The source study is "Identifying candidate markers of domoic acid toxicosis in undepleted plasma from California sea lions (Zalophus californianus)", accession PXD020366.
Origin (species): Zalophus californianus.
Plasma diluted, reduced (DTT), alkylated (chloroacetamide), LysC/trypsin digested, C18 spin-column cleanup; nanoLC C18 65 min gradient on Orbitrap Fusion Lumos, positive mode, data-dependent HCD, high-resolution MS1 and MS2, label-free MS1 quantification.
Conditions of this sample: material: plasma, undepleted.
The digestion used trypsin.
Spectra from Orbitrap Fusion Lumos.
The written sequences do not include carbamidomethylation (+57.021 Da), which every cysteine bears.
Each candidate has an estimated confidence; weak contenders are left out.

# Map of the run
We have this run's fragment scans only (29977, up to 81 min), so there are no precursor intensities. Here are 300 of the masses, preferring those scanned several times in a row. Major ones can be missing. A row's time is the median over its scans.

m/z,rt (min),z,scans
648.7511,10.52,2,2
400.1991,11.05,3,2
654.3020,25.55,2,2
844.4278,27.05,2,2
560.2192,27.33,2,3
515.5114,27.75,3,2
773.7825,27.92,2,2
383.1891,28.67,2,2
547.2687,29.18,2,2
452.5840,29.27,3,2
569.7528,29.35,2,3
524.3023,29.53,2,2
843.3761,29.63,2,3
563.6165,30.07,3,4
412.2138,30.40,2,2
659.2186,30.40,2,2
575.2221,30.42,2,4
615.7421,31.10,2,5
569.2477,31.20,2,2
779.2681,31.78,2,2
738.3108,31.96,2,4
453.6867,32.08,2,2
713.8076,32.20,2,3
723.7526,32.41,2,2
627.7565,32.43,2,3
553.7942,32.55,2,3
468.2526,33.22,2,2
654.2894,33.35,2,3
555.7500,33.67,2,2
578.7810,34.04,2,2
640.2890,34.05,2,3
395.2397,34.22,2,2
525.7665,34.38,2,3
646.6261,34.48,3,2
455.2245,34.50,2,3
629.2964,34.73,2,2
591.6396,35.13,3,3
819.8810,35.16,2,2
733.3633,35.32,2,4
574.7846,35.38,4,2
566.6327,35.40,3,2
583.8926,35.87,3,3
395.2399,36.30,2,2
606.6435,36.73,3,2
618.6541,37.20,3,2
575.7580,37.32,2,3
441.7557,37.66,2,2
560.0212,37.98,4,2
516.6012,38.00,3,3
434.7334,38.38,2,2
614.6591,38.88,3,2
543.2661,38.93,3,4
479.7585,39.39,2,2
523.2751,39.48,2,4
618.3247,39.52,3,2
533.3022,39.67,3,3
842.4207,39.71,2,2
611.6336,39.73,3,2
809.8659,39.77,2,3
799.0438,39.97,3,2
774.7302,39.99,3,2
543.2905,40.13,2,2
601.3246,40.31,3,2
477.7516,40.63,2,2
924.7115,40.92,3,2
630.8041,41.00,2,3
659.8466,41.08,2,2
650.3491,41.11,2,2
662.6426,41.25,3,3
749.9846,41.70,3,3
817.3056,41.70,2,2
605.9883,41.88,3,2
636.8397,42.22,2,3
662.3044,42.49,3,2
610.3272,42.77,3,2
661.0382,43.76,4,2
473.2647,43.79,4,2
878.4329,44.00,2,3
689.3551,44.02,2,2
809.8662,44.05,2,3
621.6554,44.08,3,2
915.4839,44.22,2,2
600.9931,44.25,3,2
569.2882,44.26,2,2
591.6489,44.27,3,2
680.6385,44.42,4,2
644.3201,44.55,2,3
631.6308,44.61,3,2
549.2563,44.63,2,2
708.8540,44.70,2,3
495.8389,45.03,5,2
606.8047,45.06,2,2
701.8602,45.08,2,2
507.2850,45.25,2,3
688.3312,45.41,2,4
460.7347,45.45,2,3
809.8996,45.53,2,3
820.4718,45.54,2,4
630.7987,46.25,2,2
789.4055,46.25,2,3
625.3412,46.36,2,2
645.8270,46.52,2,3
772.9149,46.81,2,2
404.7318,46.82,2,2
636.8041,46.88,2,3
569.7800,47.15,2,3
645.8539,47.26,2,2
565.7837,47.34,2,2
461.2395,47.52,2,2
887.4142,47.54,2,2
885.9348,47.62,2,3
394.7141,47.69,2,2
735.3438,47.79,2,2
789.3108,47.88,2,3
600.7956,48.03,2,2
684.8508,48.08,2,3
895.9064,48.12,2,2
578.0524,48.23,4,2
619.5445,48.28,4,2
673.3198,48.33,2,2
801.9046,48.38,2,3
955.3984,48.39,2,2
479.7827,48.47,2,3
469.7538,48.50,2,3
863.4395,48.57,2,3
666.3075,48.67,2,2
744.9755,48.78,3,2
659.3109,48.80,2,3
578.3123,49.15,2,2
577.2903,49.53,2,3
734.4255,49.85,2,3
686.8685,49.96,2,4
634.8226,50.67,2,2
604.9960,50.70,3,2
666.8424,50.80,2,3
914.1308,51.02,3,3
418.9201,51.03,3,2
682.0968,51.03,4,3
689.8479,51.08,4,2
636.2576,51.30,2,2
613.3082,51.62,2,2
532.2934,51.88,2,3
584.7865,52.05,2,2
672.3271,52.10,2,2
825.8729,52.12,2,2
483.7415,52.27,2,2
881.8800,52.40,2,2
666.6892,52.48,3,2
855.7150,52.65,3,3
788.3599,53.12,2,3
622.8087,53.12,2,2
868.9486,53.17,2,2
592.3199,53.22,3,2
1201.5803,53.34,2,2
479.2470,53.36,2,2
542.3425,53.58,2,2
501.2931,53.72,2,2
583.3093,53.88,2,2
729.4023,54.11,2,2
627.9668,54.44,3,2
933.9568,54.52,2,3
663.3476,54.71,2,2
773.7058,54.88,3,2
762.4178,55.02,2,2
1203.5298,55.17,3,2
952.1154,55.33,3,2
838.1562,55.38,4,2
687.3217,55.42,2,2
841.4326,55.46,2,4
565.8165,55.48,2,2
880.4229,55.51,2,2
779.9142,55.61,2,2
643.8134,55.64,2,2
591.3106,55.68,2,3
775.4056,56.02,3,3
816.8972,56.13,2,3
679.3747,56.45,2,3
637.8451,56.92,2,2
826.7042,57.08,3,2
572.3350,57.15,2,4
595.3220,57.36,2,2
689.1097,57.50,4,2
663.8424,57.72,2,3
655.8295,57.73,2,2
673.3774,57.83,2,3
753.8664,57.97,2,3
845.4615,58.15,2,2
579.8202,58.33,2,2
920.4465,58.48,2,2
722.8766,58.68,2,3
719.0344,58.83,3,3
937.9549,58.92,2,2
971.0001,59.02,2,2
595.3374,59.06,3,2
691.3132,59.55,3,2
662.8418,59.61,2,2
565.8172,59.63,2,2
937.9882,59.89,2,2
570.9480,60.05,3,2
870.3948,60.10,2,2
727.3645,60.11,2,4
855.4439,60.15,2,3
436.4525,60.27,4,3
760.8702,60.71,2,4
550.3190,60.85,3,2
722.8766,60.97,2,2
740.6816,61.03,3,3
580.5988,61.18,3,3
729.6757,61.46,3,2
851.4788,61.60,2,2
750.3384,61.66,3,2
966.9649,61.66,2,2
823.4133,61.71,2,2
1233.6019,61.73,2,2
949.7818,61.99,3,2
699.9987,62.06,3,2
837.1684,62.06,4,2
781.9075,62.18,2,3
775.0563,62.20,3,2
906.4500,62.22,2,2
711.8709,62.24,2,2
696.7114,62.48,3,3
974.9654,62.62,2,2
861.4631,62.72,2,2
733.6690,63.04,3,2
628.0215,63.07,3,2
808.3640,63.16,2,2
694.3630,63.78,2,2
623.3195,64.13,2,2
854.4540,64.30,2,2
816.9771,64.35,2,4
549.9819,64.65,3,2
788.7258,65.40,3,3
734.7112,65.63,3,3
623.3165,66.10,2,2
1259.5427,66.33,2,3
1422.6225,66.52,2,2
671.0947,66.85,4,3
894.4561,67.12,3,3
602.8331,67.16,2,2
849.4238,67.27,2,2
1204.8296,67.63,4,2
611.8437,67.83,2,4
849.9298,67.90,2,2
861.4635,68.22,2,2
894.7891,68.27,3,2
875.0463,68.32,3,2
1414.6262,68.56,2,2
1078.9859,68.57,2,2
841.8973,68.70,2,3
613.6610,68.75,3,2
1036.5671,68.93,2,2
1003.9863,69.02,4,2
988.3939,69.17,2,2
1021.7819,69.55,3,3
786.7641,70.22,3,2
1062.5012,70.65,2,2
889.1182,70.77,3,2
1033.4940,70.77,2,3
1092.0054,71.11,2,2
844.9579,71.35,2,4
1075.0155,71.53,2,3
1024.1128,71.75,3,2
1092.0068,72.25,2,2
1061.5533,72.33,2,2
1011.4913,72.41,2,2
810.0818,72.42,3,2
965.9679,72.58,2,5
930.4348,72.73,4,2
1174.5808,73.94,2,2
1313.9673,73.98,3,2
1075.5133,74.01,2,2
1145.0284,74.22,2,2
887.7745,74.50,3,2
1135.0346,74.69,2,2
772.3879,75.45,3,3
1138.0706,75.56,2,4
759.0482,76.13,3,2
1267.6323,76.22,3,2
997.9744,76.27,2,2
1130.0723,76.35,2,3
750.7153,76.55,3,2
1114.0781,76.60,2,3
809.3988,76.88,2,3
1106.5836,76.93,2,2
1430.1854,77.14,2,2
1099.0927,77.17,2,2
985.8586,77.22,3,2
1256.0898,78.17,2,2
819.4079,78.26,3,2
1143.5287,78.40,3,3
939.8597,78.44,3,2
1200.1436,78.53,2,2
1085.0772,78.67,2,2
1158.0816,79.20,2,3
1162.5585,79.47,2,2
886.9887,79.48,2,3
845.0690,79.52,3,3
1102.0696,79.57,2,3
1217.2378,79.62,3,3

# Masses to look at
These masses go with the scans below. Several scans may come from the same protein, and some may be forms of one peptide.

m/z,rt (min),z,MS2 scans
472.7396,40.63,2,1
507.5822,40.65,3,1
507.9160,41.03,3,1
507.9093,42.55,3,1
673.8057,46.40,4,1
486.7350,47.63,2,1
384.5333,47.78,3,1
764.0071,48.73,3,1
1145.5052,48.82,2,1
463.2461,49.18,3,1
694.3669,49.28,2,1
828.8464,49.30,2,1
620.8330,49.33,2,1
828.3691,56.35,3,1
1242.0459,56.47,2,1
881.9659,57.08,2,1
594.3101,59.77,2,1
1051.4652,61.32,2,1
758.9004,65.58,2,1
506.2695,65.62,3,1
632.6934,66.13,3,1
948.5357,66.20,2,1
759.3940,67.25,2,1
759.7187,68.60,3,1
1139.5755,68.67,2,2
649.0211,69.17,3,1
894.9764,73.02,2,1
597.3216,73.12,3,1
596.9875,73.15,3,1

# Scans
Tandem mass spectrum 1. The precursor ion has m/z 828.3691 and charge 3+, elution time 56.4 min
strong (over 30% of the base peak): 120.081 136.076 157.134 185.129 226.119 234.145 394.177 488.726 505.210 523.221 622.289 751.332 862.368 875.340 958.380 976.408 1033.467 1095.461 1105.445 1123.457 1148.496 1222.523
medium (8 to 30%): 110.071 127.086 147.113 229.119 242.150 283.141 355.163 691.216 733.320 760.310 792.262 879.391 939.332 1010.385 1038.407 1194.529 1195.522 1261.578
Best match: AIYDCHDTFVLDGPQEVECSK, near certain, 99%
Assigned peaks: 110.071 (immonium H), 120.081 (immonium F), 136.076 (immonium Y), 147.113 (y1+), 157.134 (a2+), 185.129 (b2+), 226.119 (internal PQ), 229.119 (internal LD), 234.145 (y2+), 283.141 (internal GPQ), 355.163 (internal PQE), 394.177 (y3+), 488.726 (y8++), 505.210 (y4-H2O+), 523.221 (y4+), 622.289 (y5+), 733.320 (y6-H2O+), 751.332 (y6+), 760.310 (b6+), 862.368 (y7-NH3+), 875.340 (b7+), 879.391 (y7+), 958.380 (b8-H2O+), 1033.467 (y9+), 1095.461 (a9+), 1105.445 (b9-H2O+), 1123.457 (b9+), 1148.496 (y10+), 1194.529 (a10+), 1222.523 (b10+), 1261.578 (y11+)

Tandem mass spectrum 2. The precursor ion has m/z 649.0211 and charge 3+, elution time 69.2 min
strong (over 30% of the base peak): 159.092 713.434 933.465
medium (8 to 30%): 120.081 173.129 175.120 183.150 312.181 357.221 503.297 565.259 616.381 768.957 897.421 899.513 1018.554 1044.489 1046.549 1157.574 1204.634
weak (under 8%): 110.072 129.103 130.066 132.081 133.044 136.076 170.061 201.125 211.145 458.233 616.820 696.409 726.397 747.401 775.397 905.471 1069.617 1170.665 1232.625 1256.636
Best match: RFTCPLTGLWPINTLR, near certain, 99%
Assigned peaks: 120.081 (immonium F), 133.044 (immonium C(cam)), 159.092 (immonium W), 175.120 (y1+), 183.150 (internal PL-CO), 211.145 (internal PL), 357.221 (y6++), 458.233 (b8-H2O++), 503.297 (y4+), 565.259 (b4+), 616.381 (y5+), 616.820 (b10++), 696.409 (y6-NH3+), 713.434 (y6+), 747.401 (a6+), 775.397 (b6+), 899.513 (y7+), 905.471 (a8+), 933.465 (b8+), 1018.554 (a9+), 1046.549 (b9+), 1069.617 (y9+), 1170.665 (y10+), 1204.634 (a10+), 1232.625 (b10+)
Apparently also in the isolation window: TVDGTAFVIFGIQDGDHR [z=3] - 201.125 (b2+), 312.181 (y2+), 897.421 (y8+), 1044.489 (y9+), 1157.574 (y10+), 1256.636 (y11+)

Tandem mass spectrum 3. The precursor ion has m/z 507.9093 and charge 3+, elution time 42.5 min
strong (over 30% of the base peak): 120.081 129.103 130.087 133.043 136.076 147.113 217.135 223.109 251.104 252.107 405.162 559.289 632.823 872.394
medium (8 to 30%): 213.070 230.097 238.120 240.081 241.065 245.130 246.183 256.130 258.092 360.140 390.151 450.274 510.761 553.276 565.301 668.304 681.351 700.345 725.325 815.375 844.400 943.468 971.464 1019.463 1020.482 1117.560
Best match: CPFPSRPDN(deam)GFVK, near certain, 99%
Assigned peaks: 120.081 (immonium F), 129.103 (y1-H2O+), 130.087 (y1-NH3+), 133.043 (a1+), 147.113 (y1+), 217.135 (internal PF-CO), 230.097 (a2+), 240.081 (b2-H2O+), 245.130 (internal PF), 246.183 (y2+), 258.092 (b2+), 405.162 (b3+), 450.274 (y4+), 510.761 (y9++), 553.276 (internal PSRPD), 559.289 (y10++), 565.301 (y5+), 632.823 (y11++), 668.304 (internal PSRPDN(deam)), 681.351 (y12++), 1117.560 (y10+)

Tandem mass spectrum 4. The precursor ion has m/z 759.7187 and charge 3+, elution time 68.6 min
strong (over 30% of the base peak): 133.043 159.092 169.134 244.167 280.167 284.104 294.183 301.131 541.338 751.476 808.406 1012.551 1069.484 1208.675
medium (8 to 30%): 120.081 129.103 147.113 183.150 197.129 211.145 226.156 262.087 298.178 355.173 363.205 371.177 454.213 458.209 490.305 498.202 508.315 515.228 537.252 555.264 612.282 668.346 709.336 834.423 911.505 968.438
Best match: WNVDPPVCTPVTCPLPSIPK, near certain, 99%
Assigned peaks: 129.103 (y1-H2O+), 133.043 (immonium C(cam)), 147.113 (y1+), 159.092 (immonium W), 169.134 (internal PV-CO), 183.150 (internal PL-CO), 197.129 (internal PV), 211.145 (internal PL), 226.156 (y2-H2O+), 244.167 (y2+), 262.087 (internal CT), 280.167 (internal TPV-H2O), 284.104 (b2-NH3+), 294.183 (internal PPV), 298.178 (internal TPV), 301.131 (b2+), 371.177 (internal CPL), 454.213 (internal PPVC), 458.209 (internal PVCT), 498.202 (b4-NH3+), 508.315 (internal PLPSI), 515.228 (b4+), 541.338 (y5+), 555.264 (internal PPVCT), 612.282 (b5+), 668.346 (internal PVTCPL), 709.336 (b6+), 751.476 (y7+), 808.406 (b7+), 911.505 (y8+), 968.438 (b8+), 1012.551 (y9+), 1069.484 (b9+), 1208.675 (y11+)

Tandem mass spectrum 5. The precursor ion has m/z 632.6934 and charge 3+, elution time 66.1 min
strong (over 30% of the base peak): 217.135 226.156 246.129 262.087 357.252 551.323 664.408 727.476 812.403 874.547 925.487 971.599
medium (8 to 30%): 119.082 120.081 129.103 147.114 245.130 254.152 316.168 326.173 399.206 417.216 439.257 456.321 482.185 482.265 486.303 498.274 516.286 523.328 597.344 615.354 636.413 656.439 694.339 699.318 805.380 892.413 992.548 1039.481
Best match: TCPKPDILPFATVVPLK, near certain, 99%
Assigned peaks: 120.081 (immonium F), 129.103 (y1-H2O+), 147.114 (y1+), 217.135 (internal PF-CO), 226.156 (internal PK), 245.130 (internal PF), 262.087 (b2+), 316.168 (internal PFA), 326.173 (internal PDI), 357.252 (y3+), 417.216 (internal PFAT), 439.257 (internal PDIL), 456.321 (y4+), 486.303 (y9++), 516.286 (internal PFATV), 551.323 (internal PKPDI), 615.354 (internal PFATVV), 656.439 (y6+), 664.408 (internal PKPDIL), 699.318 (b6+), 727.476 (y7+), 812.403 (b7+), 874.547 (y8+), 925.487 (b8+), 971.599 (y9+)
Apparently also in the isolation window: CSPHLVLSALLTDNHGATYAFSGSHYWR [z=5] - 482.185 (b4+), 694.339 (b6+), 805.380 (y6+), 892.413 (y7+), 1039.481 (y8+)

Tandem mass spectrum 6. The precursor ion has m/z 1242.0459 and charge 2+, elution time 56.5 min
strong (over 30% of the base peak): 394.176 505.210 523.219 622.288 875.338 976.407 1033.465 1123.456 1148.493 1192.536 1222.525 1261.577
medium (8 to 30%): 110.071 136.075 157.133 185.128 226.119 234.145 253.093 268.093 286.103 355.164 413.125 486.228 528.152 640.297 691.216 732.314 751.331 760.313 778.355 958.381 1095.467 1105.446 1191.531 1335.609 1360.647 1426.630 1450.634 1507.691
The same neutral mass as scan 1, in a different charge state and at about the same time. Shared peaks include that scan's y2+, y3+, y4+, y5+, y6+, y9+, y10+ and y11+.
Best match: AIYDCHDTFVLDGPQEVECSK, near certain, 99%
Assigned peaks: 110.071 (immonium H), 136.075 (immonium Y), 157.133 (a2+), 185.128 (b2+), 226.119 (internal PQ), 234.145 (y2+), 253.093 (internal HD), 355.164 (internal PQE), 394.176 (y3+), 413.125 (internal DCH), 505.210 (y4-H2O+), 523.219 (y4+), 528.152 (internal DCHD), 622.288 (y5+), 732.314 (a6+), 751.331 (y6+), 760.313 (b6+), 875.338 (b7+), 958.381 (b8-H2O+), 1033.465 (y9+), 1105.446 (b9-H2O+), 1123.456 (b9+), 1148.493 (y10+), 1222.525 (b10+), 1261.577 (y11+), 1335.609 (b11+), 1360.647 (y12+), 1450.634 (b12+)

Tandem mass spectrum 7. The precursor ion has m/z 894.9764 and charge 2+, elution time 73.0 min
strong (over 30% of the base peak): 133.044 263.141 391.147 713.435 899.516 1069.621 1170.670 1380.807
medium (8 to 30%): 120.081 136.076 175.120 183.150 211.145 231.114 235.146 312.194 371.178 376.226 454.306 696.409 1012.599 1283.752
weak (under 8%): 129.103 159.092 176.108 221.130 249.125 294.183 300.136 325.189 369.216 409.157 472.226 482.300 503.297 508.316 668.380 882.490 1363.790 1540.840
Against scan 2, this peptide measures about 156.10 Da lighter. Shared peaks include that scan's y1+, y4+, y6+, y7+, y9+ and y10+. Shifted by that mass: scan 2's b4+ to 409.157 (b3+ here).
Best match: FTCPLTGLWPINTLR, near certain, 99%
Assigned peaks: 120.081 (immonium F), 133.044 (immonium C(cam)), 159.092 (immonium W), 175.120 (y1+), 183.150 (internal PL-CO), 211.145 (internal PL), 221.130 (a2+), 231.114 (b2-H2O+), 249.125 (b2+), 294.183 (internal PLT-H2O), 312.194 (internal PLT), 325.189 (internal PIN), 369.216 (internal PLTG), 371.178 (internal CPL), 391.147 (b3-H2O+), 409.157 (b3+), 472.226 (internal TCPL), 482.300 (internal PLTGL), 503.297 (y4+), 668.380 (internal PLTGLW), 696.409 (y6-NH3+), 713.435 (y6+), 882.490 (y7-NH3+), 899.516 (y7+), 1012.599 (y8+), 1069.621 (y9+), 1170.670 (y10+), 1283.752 (y11+), 1363.790 (y12-NH3+), 1380.807 (y12+), 1540.840 (y13+)

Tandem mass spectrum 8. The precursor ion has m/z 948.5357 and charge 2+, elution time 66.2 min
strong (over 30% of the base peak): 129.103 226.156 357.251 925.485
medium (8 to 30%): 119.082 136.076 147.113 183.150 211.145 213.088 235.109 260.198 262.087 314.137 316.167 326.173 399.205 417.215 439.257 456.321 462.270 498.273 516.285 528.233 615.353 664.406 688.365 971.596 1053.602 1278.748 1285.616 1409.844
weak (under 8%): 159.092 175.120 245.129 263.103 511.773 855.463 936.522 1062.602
Same neutral mass as scan 5, in a different charge state and at about the same time. Recurring here: scan 5's b2+, b8+, y1+, y3+, y4+ and y9+.
Best match: TCPKPDILPFATVVPLK, near certain, 99%
Assigned peaks: 129.103 (y1-H2O+), 147.113 (y1+), 260.198 (y2+), 262.087 (b2+), 316.167 (internal PFA), 326.173 (internal PDI), 357.251 (y3+), 417.215 (internal PFAT), 439.257 (internal PDIL), 456.321 (y4+), 511.773 (b9++), 516.285 (internal PFATV), 615.353 (internal PFATVV), 664.406 (internal PKPDIL), 925.485 (b8+), 971.596 (y9+), 1409.844 (y13+)

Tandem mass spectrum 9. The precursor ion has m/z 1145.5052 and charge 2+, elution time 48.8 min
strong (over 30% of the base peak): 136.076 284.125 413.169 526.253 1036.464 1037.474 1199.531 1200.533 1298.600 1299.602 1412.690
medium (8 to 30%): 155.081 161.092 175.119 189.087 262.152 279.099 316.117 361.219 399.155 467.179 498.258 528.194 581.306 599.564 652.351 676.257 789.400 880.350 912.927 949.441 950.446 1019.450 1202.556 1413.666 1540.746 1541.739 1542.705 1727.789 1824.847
Best match: TSYDPGEEIVYSCHAGYVSR, near certain, 99%
Assigned peaks: 136.076 (immonium Y), 161.092 (a2+), 175.119 (y1+), 189.087 (b2+), 262.152 (y2+), 284.125 (internal PGE), 316.117 (internal GEE), 361.219 (y3+), 399.155 (internal DPGE), 413.169 (internal PGEE), 467.179 (b4+), 526.253 (internal PGEEI), 581.306 (y5+), 652.351 (y6+), 789.400 (y7+), 949.441 (y8+), 950.446 (y8+ 13C), 1019.450 (y9-NH3+), 1036.464 (y9+), 1037.474 (y9+ 13C), 1199.531 (y10+), 1200.533 (y10+ 13C), 1298.600 (y11+), 1540.746 (y13+), 1541.739 (y13+ 13C)

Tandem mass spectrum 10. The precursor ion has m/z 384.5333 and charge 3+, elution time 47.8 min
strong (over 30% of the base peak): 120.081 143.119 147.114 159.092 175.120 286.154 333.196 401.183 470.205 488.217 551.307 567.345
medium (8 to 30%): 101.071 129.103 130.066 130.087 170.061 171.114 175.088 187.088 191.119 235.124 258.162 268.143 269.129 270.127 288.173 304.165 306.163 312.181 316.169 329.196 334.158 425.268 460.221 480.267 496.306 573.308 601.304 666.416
Best match: ERN(deam)SLAFWK, near certain, 98%
Assigned peaks: 120.081 (immonium F), 129.103 (y1-H2O+), 130.087 (y1-NH3+), 147.114 (y1+), 159.092 (immonium W), 258.162 (a2+), 268.143 (b2-H2O+), 269.129 (b2-NH3+), 286.154 (b2+), 306.163 (internal FW-CO), 316.169 (y2-NH3+), 333.196 (y2+), 334.158 (internal FW), 401.183 (b3+), 460.221 (a4+), 470.205 (b4-H2O+), 480.267 (y3+), 488.217 (b4+), 551.307 (y4+), 573.308 (a5+), 601.304 (b5+)

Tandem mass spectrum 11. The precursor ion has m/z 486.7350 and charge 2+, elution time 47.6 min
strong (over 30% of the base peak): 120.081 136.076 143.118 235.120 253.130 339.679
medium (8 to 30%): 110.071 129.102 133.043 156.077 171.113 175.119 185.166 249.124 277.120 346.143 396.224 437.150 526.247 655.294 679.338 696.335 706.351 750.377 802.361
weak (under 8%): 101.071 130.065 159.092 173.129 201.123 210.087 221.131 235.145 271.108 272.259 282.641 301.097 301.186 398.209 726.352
Best match: AVFECLPH, near certain, 99%
Assigned peaks: 110.071 (immonium H), 120.081 (immonium F), 133.043 (immonium C(cam)), 143.118 (a2+), 156.077 (y1+), 171.113 (b2+), 235.120 (y2-H2O+), 249.124 (internal FE-CO), 253.130 (y2+), 277.120 (internal FE), 437.150 (internal FEC), 526.247 (y4+), 655.294 (y5+), 802.361 (y6+)

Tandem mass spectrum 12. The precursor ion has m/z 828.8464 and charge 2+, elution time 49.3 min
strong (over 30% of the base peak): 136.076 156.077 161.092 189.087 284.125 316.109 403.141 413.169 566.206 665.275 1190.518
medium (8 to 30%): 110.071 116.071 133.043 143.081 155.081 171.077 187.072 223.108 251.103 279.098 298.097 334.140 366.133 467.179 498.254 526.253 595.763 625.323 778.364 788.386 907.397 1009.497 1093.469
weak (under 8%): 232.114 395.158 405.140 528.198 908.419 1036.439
Compared with scan 9, the neutral mass is about 633.32 Da lighter. The peaks in common include that scan's b2+ and b4+. Moved by the same mass: scan 9's y7+ to 156.077 (y1+ here), y9+ to 403.141 (y3+ here), y10+ to 566.206 (y4+ here), y11+ to 665.275 (y5+ here).
Best match: TSYDPGEEIVYSCH, near certain, 99%
Assigned peaks: 110.071 (immonium H), 133.043 (immonium C(cam)), 136.076 (immonium Y), 155.081 (internal PG), 156.077 (y1+), 161.092 (a2+), 171.077 (b2-H2O+), 187.072 (internal GE), 189.087 (b2+), 223.108 (internal SY-CO), 251.103 (internal SY), 279.098 (internal YD), 284.125 (internal PGE), 298.097 (y2-H2O+), 316.109 (y2+), 334.140 (b3-H2O+), 366.133 (internal SYD), 403.141 (y3+), 413.169 (internal PGEE), 467.179 (b4+), 526.253 (internal PGEEI), 566.206 (y4+), 595.763 (y10++), 625.323 (internal PGEEIV), 665.275 (y5+), 778.364 (y6+), 907.397 (y7+), 1036.439 (y8+), 1093.469 (y9+), 1190.518 (y10+)

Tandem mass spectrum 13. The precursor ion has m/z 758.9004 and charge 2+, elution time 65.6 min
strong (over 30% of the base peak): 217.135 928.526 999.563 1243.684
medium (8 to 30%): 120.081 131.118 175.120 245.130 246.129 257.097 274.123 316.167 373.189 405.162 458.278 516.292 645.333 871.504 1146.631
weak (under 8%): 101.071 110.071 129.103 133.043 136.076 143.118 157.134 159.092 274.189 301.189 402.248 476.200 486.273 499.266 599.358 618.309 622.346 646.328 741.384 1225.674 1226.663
Best match: ICPFAGILENGAVR, near certain, 99%
Assigned peaks: 120.081 (immonium F), 133.043 (immonium C(cam)), 175.120 (y1+), 217.135 (internal PF-CO), 245.130 (internal PF), 246.129 (a2+), 274.123 (b2+), 274.189 (y2+), 316.167 (internal PFA), 373.189 (internal PFAG), 402.248 (y4+), 405.162 (internal CPF), 476.200 (internal CPFA), 486.273 (internal PFAGI), 499.266 (y5-NH3+), 516.292 (y5+), 599.358 (internal PFAGIL), 622.346 (y12++), 645.333 (y6+), 741.384 (b7-H2O+), 871.504 (y8+), 928.526 (y9+), 999.563 (y10+), 1146.631 (y11+), 1225.674 (y12-H2O+), 1226.663 (y12-NH3+), 1243.684 (y12+)

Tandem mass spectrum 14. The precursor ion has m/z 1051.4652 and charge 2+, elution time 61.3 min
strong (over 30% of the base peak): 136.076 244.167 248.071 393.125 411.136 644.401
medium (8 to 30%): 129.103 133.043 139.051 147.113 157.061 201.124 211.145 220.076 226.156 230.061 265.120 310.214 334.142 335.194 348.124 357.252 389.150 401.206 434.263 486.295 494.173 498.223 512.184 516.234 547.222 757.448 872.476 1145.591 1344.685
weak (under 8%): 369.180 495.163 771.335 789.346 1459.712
Best match: CSYTMDAQCIDGTIEIPK, near certain, 99%
Assigned peaks: 129.103 (y1-H2O+), 133.043 (a1+), 136.076 (immonium Y), 147.113 (y1+), 211.145 (internal IP), 220.076 (a2+), 226.156 (y2-H2O+), 230.061 (b2-H2O+), 244.167 (y2+), 248.071 (b2+), 265.120 (internal YT), 348.124 (internal TMD), 357.252 (y3+), 389.150 (internal CID), 393.125 (b3-H2O+), 401.206 (internal GTIE), 411.136 (b3+), 486.295 (y4+), 494.173 (b4-H2O+), 512.184 (b4+), 757.448 (y7+), 872.476 (y8+), 1145.591 (y10+), 1344.685 (y12+), 1459.712 (y13+)

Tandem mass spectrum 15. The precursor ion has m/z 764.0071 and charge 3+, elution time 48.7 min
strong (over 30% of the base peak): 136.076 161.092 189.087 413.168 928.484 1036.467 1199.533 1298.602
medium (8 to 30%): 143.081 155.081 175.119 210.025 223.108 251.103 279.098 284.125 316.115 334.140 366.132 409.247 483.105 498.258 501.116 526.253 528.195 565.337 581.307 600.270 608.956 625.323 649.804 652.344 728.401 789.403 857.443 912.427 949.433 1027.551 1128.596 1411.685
The same neutral mass as scan 9, at another charge and at about the same time. Shared peaks include that scan's y1+, y5+, y6+, y7+, y8+, y9+, y10+ and y11+.
Best match: TSYDPGEEIVYSCHAGYVSR, near certain, 99%
Assigned peaks: 136.076 (immonium Y), 155.081 (internal PG), 161.092 (a2+), 175.119 (y1+), 189.087 (b2+), 223.108 (internal SY-CO), 251.103 (internal SY), 279.098 (internal YD), 284.125 (internal PGE), 316.115 (internal GEE), 334.140 (b3-H2O+), 366.132 (internal SYD), 413.168 (internal PGEE), 526.253 (internal PGEEI), 581.307 (y5+), 600.270 (y10++), 625.323 (internal PGEEIV), 649.804 (y11++), 652.344 (y6+), 789.403 (y7+), 912.427 (y16++), 949.433 (y8+), 1036.467 (y9+), 1199.533 (y10+), 1298.602 (y11+), 1411.685 (y12+)

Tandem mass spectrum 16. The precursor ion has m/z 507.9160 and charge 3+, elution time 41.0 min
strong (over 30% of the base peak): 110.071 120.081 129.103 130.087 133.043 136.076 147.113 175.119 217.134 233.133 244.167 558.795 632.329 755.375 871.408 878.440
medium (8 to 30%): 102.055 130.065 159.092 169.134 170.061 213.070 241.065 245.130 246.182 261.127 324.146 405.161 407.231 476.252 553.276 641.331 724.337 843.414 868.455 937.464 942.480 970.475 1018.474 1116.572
Best match: CPFPSRPDNGFVK isolated at M+1, very likely, 90%
Assigned peaks: 120.081 (immonium F), 129.103 (y1-H2O+), 130.087 (y1-NH3+), 133.043 (a1+), 147.113 (y1+), 246.182 (y2+), 405.161 (b3+), 553.276 (internal PSRPD), 558.795 (y10++), 632.329 (y11++)

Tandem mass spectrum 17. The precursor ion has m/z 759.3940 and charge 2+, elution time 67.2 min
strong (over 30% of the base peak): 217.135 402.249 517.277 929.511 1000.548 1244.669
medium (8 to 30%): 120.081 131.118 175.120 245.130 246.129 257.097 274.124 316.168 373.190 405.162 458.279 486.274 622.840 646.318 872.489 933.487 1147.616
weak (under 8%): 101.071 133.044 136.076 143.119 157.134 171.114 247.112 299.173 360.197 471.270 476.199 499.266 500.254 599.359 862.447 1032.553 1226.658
Relative to scan 13, this peptide measures about 0.99 Da heavier. Shared peaks include that scan's b2+, y1+ and y4+. Moved by the same mass: that scan's y5+ to 517.277, y6+ to 646.318, y8+ to 872.489, y9+ to 929.511, y10+ to 1000.548.
Best match: ICPFAGILEN(deam)GAVR, near certain, 99%
Assigned peaks: 120.081 (immonium F), 133.044 (immonium C(cam)), 143.119 (internal GI-CO), 171.114 (internal GI), 175.120 (y1+), 217.135 (internal PF-CO), 245.130 (internal PF), 246.129 (a2+), 274.124 (b2+), 316.168 (internal PFA), 373.190 (internal PFAG), 402.249 (y4+), 405.162 (internal CPF), 476.199 (internal CPFA), 486.274 (internal PFAGI), 500.254 (y5-NH3+), 517.277 (y5+), 599.359 (internal PFAGIL), 622.840 (y12++), 646.318 (y6+), 872.489 (y8+), 929.511 (y9+), 1000.548 (y10+), 1147.616 (y11+), 1226.658 (y12-H2O+), 1244.669 (y12+)

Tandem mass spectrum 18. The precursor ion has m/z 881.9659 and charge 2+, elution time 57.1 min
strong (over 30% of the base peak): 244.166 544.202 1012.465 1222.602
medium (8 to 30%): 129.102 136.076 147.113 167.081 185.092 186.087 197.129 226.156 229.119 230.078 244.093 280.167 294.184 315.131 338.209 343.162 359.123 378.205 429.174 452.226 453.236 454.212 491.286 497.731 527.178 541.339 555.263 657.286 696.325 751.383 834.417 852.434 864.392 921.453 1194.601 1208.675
Compared with scan 4, the neutral mass is about 514.22 Da lighter. Recurring here: scan 4's y1+, y2+, y5+ and y11+. Moved by the same mass: scan 4's b7+ to 294.184 (b3+ here), b8+ to 454.212 (b4+ here), b9+ to 555.263 (b5+ here).
Best match: PPVCTPVTCPLPSIPK, near certain, 99%
Assigned peaks: 129.102 (y1-H2O+), 147.113 (y1+), 167.081 (internal PS-H2O), 185.092 (internal PS), 197.129 (internal PV), 226.156 (y2-H2O+), 244.166 (y2+), 294.184 (b3+), 454.212 (b4+), 541.339 (y5+), 555.263 (b5+), 751.383 (b7+), 834.417 (b8-H2O+), 852.434 (b8+), 1012.465 (b9+), 1194.601 (a11+), 1208.675 (y11+), 1222.602 (b11+)

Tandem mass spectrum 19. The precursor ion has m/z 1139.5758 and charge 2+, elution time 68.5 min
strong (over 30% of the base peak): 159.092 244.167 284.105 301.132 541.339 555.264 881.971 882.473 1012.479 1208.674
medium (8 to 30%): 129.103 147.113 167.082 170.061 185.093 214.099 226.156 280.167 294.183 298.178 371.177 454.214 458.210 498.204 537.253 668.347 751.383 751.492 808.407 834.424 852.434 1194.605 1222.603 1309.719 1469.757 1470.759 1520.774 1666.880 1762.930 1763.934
Best match: WNVDPPVCTPVTCPLPSIPK isolated at M+1, very likely, 90%
Assigned peaks: 129.103 (y1-H2O+), 147.113 (y1+), 159.092 (immonium W), 167.082 (internal PS-H2O), 185.093 (internal PS), 226.156 (y2-H2O+), 244.167 (y2+), 280.167 (internal TPV-H2O), 284.105 (b2-NH3+), 294.183 (internal PPV), 298.178 (internal TPV), 301.132 (b2+), 371.177 (internal CPL), 454.214 (internal PPVC), 458.210 (internal PVCT), 498.204 (b4-NH3+), 541.339 (y5+), 555.264 (internal PPVCT), 668.347 (internal PVTCPL), 808.407 (b7+), 881.971 (y16++), 882.473 (y16++ 13C), 1208.674 (y11+), 1309.719 (y12+), 1469.757 (y13+), 1470.759 (y13+ 13C), 1762.930 (y16+), 1763.934 (y16+ 13C)

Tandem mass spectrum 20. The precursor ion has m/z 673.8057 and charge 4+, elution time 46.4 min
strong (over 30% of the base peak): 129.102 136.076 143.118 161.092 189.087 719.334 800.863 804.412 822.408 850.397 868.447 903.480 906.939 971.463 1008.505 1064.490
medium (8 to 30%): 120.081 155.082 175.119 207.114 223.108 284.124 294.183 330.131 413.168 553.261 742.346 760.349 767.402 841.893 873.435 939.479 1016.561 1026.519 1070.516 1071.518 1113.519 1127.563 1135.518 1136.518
Best match: TSYDPGEEIVYSCHAGYVSRGGMR isolated at M+1, very likely, 90%
Assigned peaks: 136.076 (immonium Y), 155.082 (internal PG), 161.092 (a2+), 175.119 (y1+), 189.087 (b2+), 284.124 (internal PGE), 413.168 (internal PGEE), 719.334 (y13++), 742.346 (y20+++), 800.863 (y14++), 841.893 (y15-NH3++), 850.397 (y15++), 906.939 (y16++), 971.463 (y17++), 1064.490 (y19++), 1136.518 (b20++)

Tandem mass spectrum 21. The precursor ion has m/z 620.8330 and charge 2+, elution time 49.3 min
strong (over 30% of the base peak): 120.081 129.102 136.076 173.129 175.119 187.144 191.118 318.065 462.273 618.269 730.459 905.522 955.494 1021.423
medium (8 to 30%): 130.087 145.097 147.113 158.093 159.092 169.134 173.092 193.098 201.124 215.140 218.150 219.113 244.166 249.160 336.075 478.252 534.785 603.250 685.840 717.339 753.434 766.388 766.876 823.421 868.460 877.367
Best match: ATLSDYKPFAK, near certain, 99%
Assigned peaks: 120.081 (immonium F), 129.102 (y1-H2O+), 130.087 (y1-NH3+), 136.076 (immonium Y), 145.097 (a2+), 147.113 (y1+), 173.092 (b2+), 201.124 (y2-NH3+), 218.150 (y2+), 462.273 (y4+), 478.252 (y8++), 753.434 (y6+), 868.460 (y7+), 955.494 (y8+)

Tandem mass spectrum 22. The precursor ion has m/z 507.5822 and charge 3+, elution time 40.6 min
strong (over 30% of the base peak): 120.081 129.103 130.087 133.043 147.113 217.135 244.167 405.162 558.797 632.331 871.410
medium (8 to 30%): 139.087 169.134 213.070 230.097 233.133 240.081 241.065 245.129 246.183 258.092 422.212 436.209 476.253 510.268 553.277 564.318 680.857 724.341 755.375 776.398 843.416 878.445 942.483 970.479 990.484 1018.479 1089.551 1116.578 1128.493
Relative to scan 3, the neutral mass is about 0.98 Da lighter. The peaks in common include that scan's b2+, b3+, y1+ and y2+. Shifted by that mass, divided by the ion's charge: scan 3's y5+ to 564.318, y9++ to 510.268, y10+ to 1116.578, y10++ to 558.797, y11++ to 632.331.
Best match: CPFPSRPDNGFVK, near certain, 99%
Assigned peaks: 120.081 (immonium F), 129.103 (y1-H2O+), 130.087 (y1-NH3+), 133.043 (a1+), 147.113 (y1+), 217.135 (internal PF-CO), 230.097 (a2+), 240.081 (b2-H2O+), 245.129 (internal PF), 246.183 (y2+), 258.092 (b2+), 405.162 (b3+), 510.268 (y9++), 553.277 (internal PSRPD), 558.797 (y10++), 564.318 (y5+), 632.331 (y11++), 680.857 (y12++), 776.398 (y7+), 1116.578 (y10+), 1128.493 (b10+)

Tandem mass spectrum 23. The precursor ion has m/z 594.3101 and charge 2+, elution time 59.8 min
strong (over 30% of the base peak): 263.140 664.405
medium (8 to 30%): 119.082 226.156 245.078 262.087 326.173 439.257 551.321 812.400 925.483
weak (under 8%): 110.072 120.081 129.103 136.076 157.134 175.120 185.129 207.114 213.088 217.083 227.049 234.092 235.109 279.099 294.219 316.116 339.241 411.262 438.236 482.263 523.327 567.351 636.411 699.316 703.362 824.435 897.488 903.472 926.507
Against scan 8, the neutral mass is about 708.45 Da lighter. The peaks in common include that scan's b2+ and b8+. Shifted by that mass: scan 8's y9+ to 263.140 (y2+ here).
Best match: TCPKPDILPF, toss-up, 55%
Assigned peaks: 120.081 (immonium F), 234.092 (a2+), 262.087 (b2+), 263.140 (y2+), 326.173 (internal PDI), 438.236 (internal PKPD), 439.257 (internal PDIL), 551.321 (internal PKPDI), 664.405 (internal PKPDIL), 699.316 (b6+), 812.400 (b7+), 897.488 (a8+), 925.483 (b8+)

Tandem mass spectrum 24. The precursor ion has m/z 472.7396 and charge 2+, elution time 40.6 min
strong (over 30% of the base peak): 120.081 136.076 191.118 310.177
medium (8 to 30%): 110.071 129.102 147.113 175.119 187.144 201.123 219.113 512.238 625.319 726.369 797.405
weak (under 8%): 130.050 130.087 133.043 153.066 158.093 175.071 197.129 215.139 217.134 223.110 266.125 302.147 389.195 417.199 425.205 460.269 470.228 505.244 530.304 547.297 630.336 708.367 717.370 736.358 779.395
Best match: FATLSDYK, near certain, 99%
Assigned peaks: 120.081 (immonium F), 129.102 (y1-H2O+), 130.087 (y1-NH3+), 136.076 (immonium Y), 147.113 (y1+), 187.144 (internal TL-CO), 191.118 (a2+), 197.129 (internal TL-H2O), 201.123 (internal LS), 215.139 (internal TL), 219.113 (b2+), 302.147 (b3-H2O+), 310.177 (y2+), 417.199 (internal TLSD), 425.205 (y3+), 512.238 (y4+), 625.319 (y5+), 726.369 (y6+), 779.395 (y7-H2O+), 797.405 (y7+)

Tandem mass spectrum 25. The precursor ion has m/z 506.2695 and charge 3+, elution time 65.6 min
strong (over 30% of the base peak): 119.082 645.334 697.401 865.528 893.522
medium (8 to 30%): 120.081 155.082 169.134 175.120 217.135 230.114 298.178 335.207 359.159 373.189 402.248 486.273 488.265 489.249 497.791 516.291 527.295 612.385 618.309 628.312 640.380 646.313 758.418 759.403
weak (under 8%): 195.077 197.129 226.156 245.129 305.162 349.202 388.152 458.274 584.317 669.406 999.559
Same neutral mass as scan 13, in a different charge state and at about the same time. Recurring here: that scan's y1+, y4+, y5+, y6+ and y10+.
Best match: ICPFAGILENGAVR, near certain, 99%
Assigned peaks: 120.081 (immonium F), 175.120 (y1+), 373.189 (internal PFAG), 402.248 (y4+), 486.273 (internal PFAGI), 516.291 (y5+), 628.312 (y6-NH3+), 645.334 (y6+), 758.418 (y7+), 999.559 (y10+)

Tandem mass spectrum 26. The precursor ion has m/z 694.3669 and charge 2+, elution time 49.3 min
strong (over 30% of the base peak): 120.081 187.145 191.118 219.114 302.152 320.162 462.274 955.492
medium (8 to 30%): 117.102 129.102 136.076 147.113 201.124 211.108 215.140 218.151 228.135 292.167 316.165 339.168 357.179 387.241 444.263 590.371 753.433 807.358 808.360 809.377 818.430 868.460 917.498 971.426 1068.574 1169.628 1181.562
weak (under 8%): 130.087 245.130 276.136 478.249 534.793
Against scan 21, the neutral mass is about 147.07 Da heavier. The peaks in common include scan 21's y1+, y2+, y4+, y6+, y7+, y8+ and y8++. Shifted by that mass: that scan's b2+ to 320.162 (b3+ here).
Best match: FATLSDYKPFAK, near certain, 99%
Assigned peaks: 120.081 (immonium F), 129.102 (y1-H2O+), 130.087 (y1-NH3+), 136.076 (immonium Y), 147.113 (y1+), 187.145 (internal TL-CO), 191.118 (a2+), 201.124 (y2-NH3+), 215.140 (internal TL), 218.151 (y2+), 219.114 (b2+), 245.130 (internal PF), 292.167 (a3+), 302.152 (b3-H2O+), 316.165 (internal PFA), 320.162 (b3+), 444.263 (y4-H2O+), 462.274 (y4+), 478.249 (y8++), 534.793 (y9++), 590.371 (y5+), 753.433 (y6+), 868.460 (y7+), 955.492 (y8+), 1068.574 (y9+), 1169.628 (y10+)

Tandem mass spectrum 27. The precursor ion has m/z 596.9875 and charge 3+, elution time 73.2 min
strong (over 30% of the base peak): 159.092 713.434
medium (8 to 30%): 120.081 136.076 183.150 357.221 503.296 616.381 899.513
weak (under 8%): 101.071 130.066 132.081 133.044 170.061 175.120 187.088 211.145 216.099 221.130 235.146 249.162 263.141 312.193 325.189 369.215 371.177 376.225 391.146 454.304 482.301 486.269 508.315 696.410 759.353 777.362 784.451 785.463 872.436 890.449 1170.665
The same neutral mass as scan 7, at another charge and at about the same time. Shared peaks include that scan's y1+, y4+, y6+, y7+ and y10+.
Best match: FTCPLTGLWPINTLR, near certain, 99%
Assigned peaks: 120.081 (immonium F), 133.044 (immonium C(cam)), 159.092 (immonium W), 175.120 (y1+), 183.150 (internal PL-CO), 211.145 (internal PL), 216.099 (internal NT), 221.130 (a2+), 312.193 (internal PLT), 325.189 (internal PIN), 357.221 (y6++), 369.215 (internal PLTG), 371.177 (internal CPL), 391.146 (b3-H2O+), 482.301 (internal PLTGL), 486.269 (y4-NH3+), 503.296 (y4+), 616.381 (y5+), 696.410 (y6-NH3+), 713.434 (y6+), 759.353 (b7-H2O+), 777.362 (b7+), 872.436 (b8-H2O+), 890.449 (b8+), 899.513 (y7+), 1170.665 (y10+)

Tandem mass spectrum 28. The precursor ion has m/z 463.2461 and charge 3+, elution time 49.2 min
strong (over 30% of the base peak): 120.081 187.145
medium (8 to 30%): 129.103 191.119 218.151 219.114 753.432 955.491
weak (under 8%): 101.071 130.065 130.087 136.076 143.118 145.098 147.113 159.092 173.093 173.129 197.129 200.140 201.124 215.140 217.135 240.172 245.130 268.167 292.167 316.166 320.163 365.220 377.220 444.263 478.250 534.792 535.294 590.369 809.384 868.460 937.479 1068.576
The same neutral mass as scan 26, at another charge and at about the same time. Recurring here: that scan's y2+, y5+, y6+, y7+, y8+, y8++, y9+ and y9++.
Best match: FATLSDYKPFAK, near certain, 99%
Assigned peaks: 120.081 (immonium F), 129.103 (y1-H2O+), 130.087 (y1-NH3+), 136.076 (immonium Y), 145.098 (internal AT-CO), 147.113 (y1+), 173.093 (internal AT), 187.145 (internal TL-CO), 191.119 (a2+), 197.129 (internal TL-H2O), 200.140 (y2-H2O+), 201.124 (y2-NH3+), 215.140 (internal TL), 217.135 (internal PF-CO), 218.151 (y2+), 219.114 (b2+), 245.130 (internal PF), 292.167 (a3+), 316.166 (internal PFA), 320.163 (b3+), 365.220 (y3+), 377.220 (y6++), 444.263 (y4-H2O+), 478.250 (y8++), 534.792 (y9++), 535.294 (y9++ 13C), 590.369 (y5+), 753.432 (y6+), 868.460 (y7+), 937.479 (y8-H2O+), 955.491 (y8+), 1068.576 (y9+)

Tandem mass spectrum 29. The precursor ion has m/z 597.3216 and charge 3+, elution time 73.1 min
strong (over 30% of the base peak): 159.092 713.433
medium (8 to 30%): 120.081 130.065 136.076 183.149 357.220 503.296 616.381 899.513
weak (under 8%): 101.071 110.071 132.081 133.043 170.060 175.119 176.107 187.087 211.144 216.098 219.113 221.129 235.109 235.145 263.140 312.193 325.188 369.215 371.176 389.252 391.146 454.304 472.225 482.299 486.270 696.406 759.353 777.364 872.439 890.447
Best match: FTCPLTGLWPINTLR isolated at M+1, near certain, 99%
Assigned peaks: 120.081 (immonium F), 133.043 (immonium C(cam)), 159.092 (immonium W), 175.119 (y1+), 183.149 (internal PL-CO), 211.144 (internal PL), 216.098 (internal NT), 221.129 (a2+), 312.193 (internal PLT), 325.188 (internal PIN), 357.220 (y6++), 369.215 (internal PLTG), 371.176 (internal CPL), 389.252 (y3+), 391.146 (b3-H2O+), 472.225 (internal TCPL), 482.299 (internal PLTGL), 486.270 (y4-NH3+), 503.296 (y4+), 616.381 (y5+), 696.406 (y6-NH3+), 713.433 (y6+), 759.353 (b7-H2O+), 777.364 (b7+), 872.439 (b8-H2O+), 890.447 (b8+), 899.513 (y7+)

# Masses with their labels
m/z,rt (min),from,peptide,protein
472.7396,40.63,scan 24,FATLSDYK,APOH
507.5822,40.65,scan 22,CPFPSRPDNGFVK,APOH
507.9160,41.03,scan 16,CPFPSRPDNGFVK isolated at M+1,APOH
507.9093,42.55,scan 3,CPFPSRPDN(deam)GFVK,APOH
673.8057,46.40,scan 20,TSYDPGEEIVYSCHAGYVSRGGMR isolated at M+1,APOH
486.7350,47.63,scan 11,AVFECLPH,APOH
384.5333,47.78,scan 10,ERN(deam)SLAFWK,APOH
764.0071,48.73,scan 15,TSYDPGEEIVYSCHAGYVSR,APOH
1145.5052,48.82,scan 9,TSYDPGEEIVYSCHAGYVSR,APOH
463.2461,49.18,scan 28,FATLSDYKPFAK,APOH
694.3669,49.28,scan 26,FATLSDYKPFAK,APOH
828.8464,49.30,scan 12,TSYDPGEEIVYSCH,APOH
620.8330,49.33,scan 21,ATLSDYKPFAK,APOH
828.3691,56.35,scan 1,AIYDCHDTFVLDGPQEVECSK,APOH
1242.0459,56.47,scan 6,AIYDCHDTFVLDGPQEVECSK,APOH
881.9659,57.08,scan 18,PPVCTPVTCPLPSIPK,APOH
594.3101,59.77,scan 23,TCPKPDILPF (uncertain),"APOH, if the peptide is right"
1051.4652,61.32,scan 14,CSYTMDAQCIDGTIEIPK,APOH
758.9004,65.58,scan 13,ICPFAGILENGAVR,APOH
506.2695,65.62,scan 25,ICPFAGILENGAVR,APOH
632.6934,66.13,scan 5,TCPKPDILPFATVVPLK,APOH
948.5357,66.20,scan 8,TCPKPDILPFATVVPLK,APOH
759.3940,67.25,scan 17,ICPFAGILEN(deam)GAVR,APOH
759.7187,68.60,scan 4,WNVDPPVCTPVTCPLPSIPK,APOH
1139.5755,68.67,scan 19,WNVDPPVCTPVTCPLPSIPK isolated at M+1,APOH
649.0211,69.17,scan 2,RFTCPLTGLWPINTLR,APOH
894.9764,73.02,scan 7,FTCPLTGLWPINTLR,APOH
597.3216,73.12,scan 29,FTCPLTGLWPINTLR isolated at M+1,APOH
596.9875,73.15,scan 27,FTCPLTGLWPINTLR,APOH

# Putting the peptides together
- Scans 1, 2, 3, 4, 5, 6, 7, 8, 9, 10, 11, 12, 13, 14, 15, 16, 17, 18, 19, 20, 21, 22, 24, 25, 26, 27, 28 and 29: 17 peptides of Beta-2-glycoprotein 1 (APOH, A0A6J2FP10). These scans cover residues 22-78, 83-96, 130-161, 170-177, 205-217, 230-250, 307-324 and 328-336 of its 345 residues. Scan 23 may belong here too.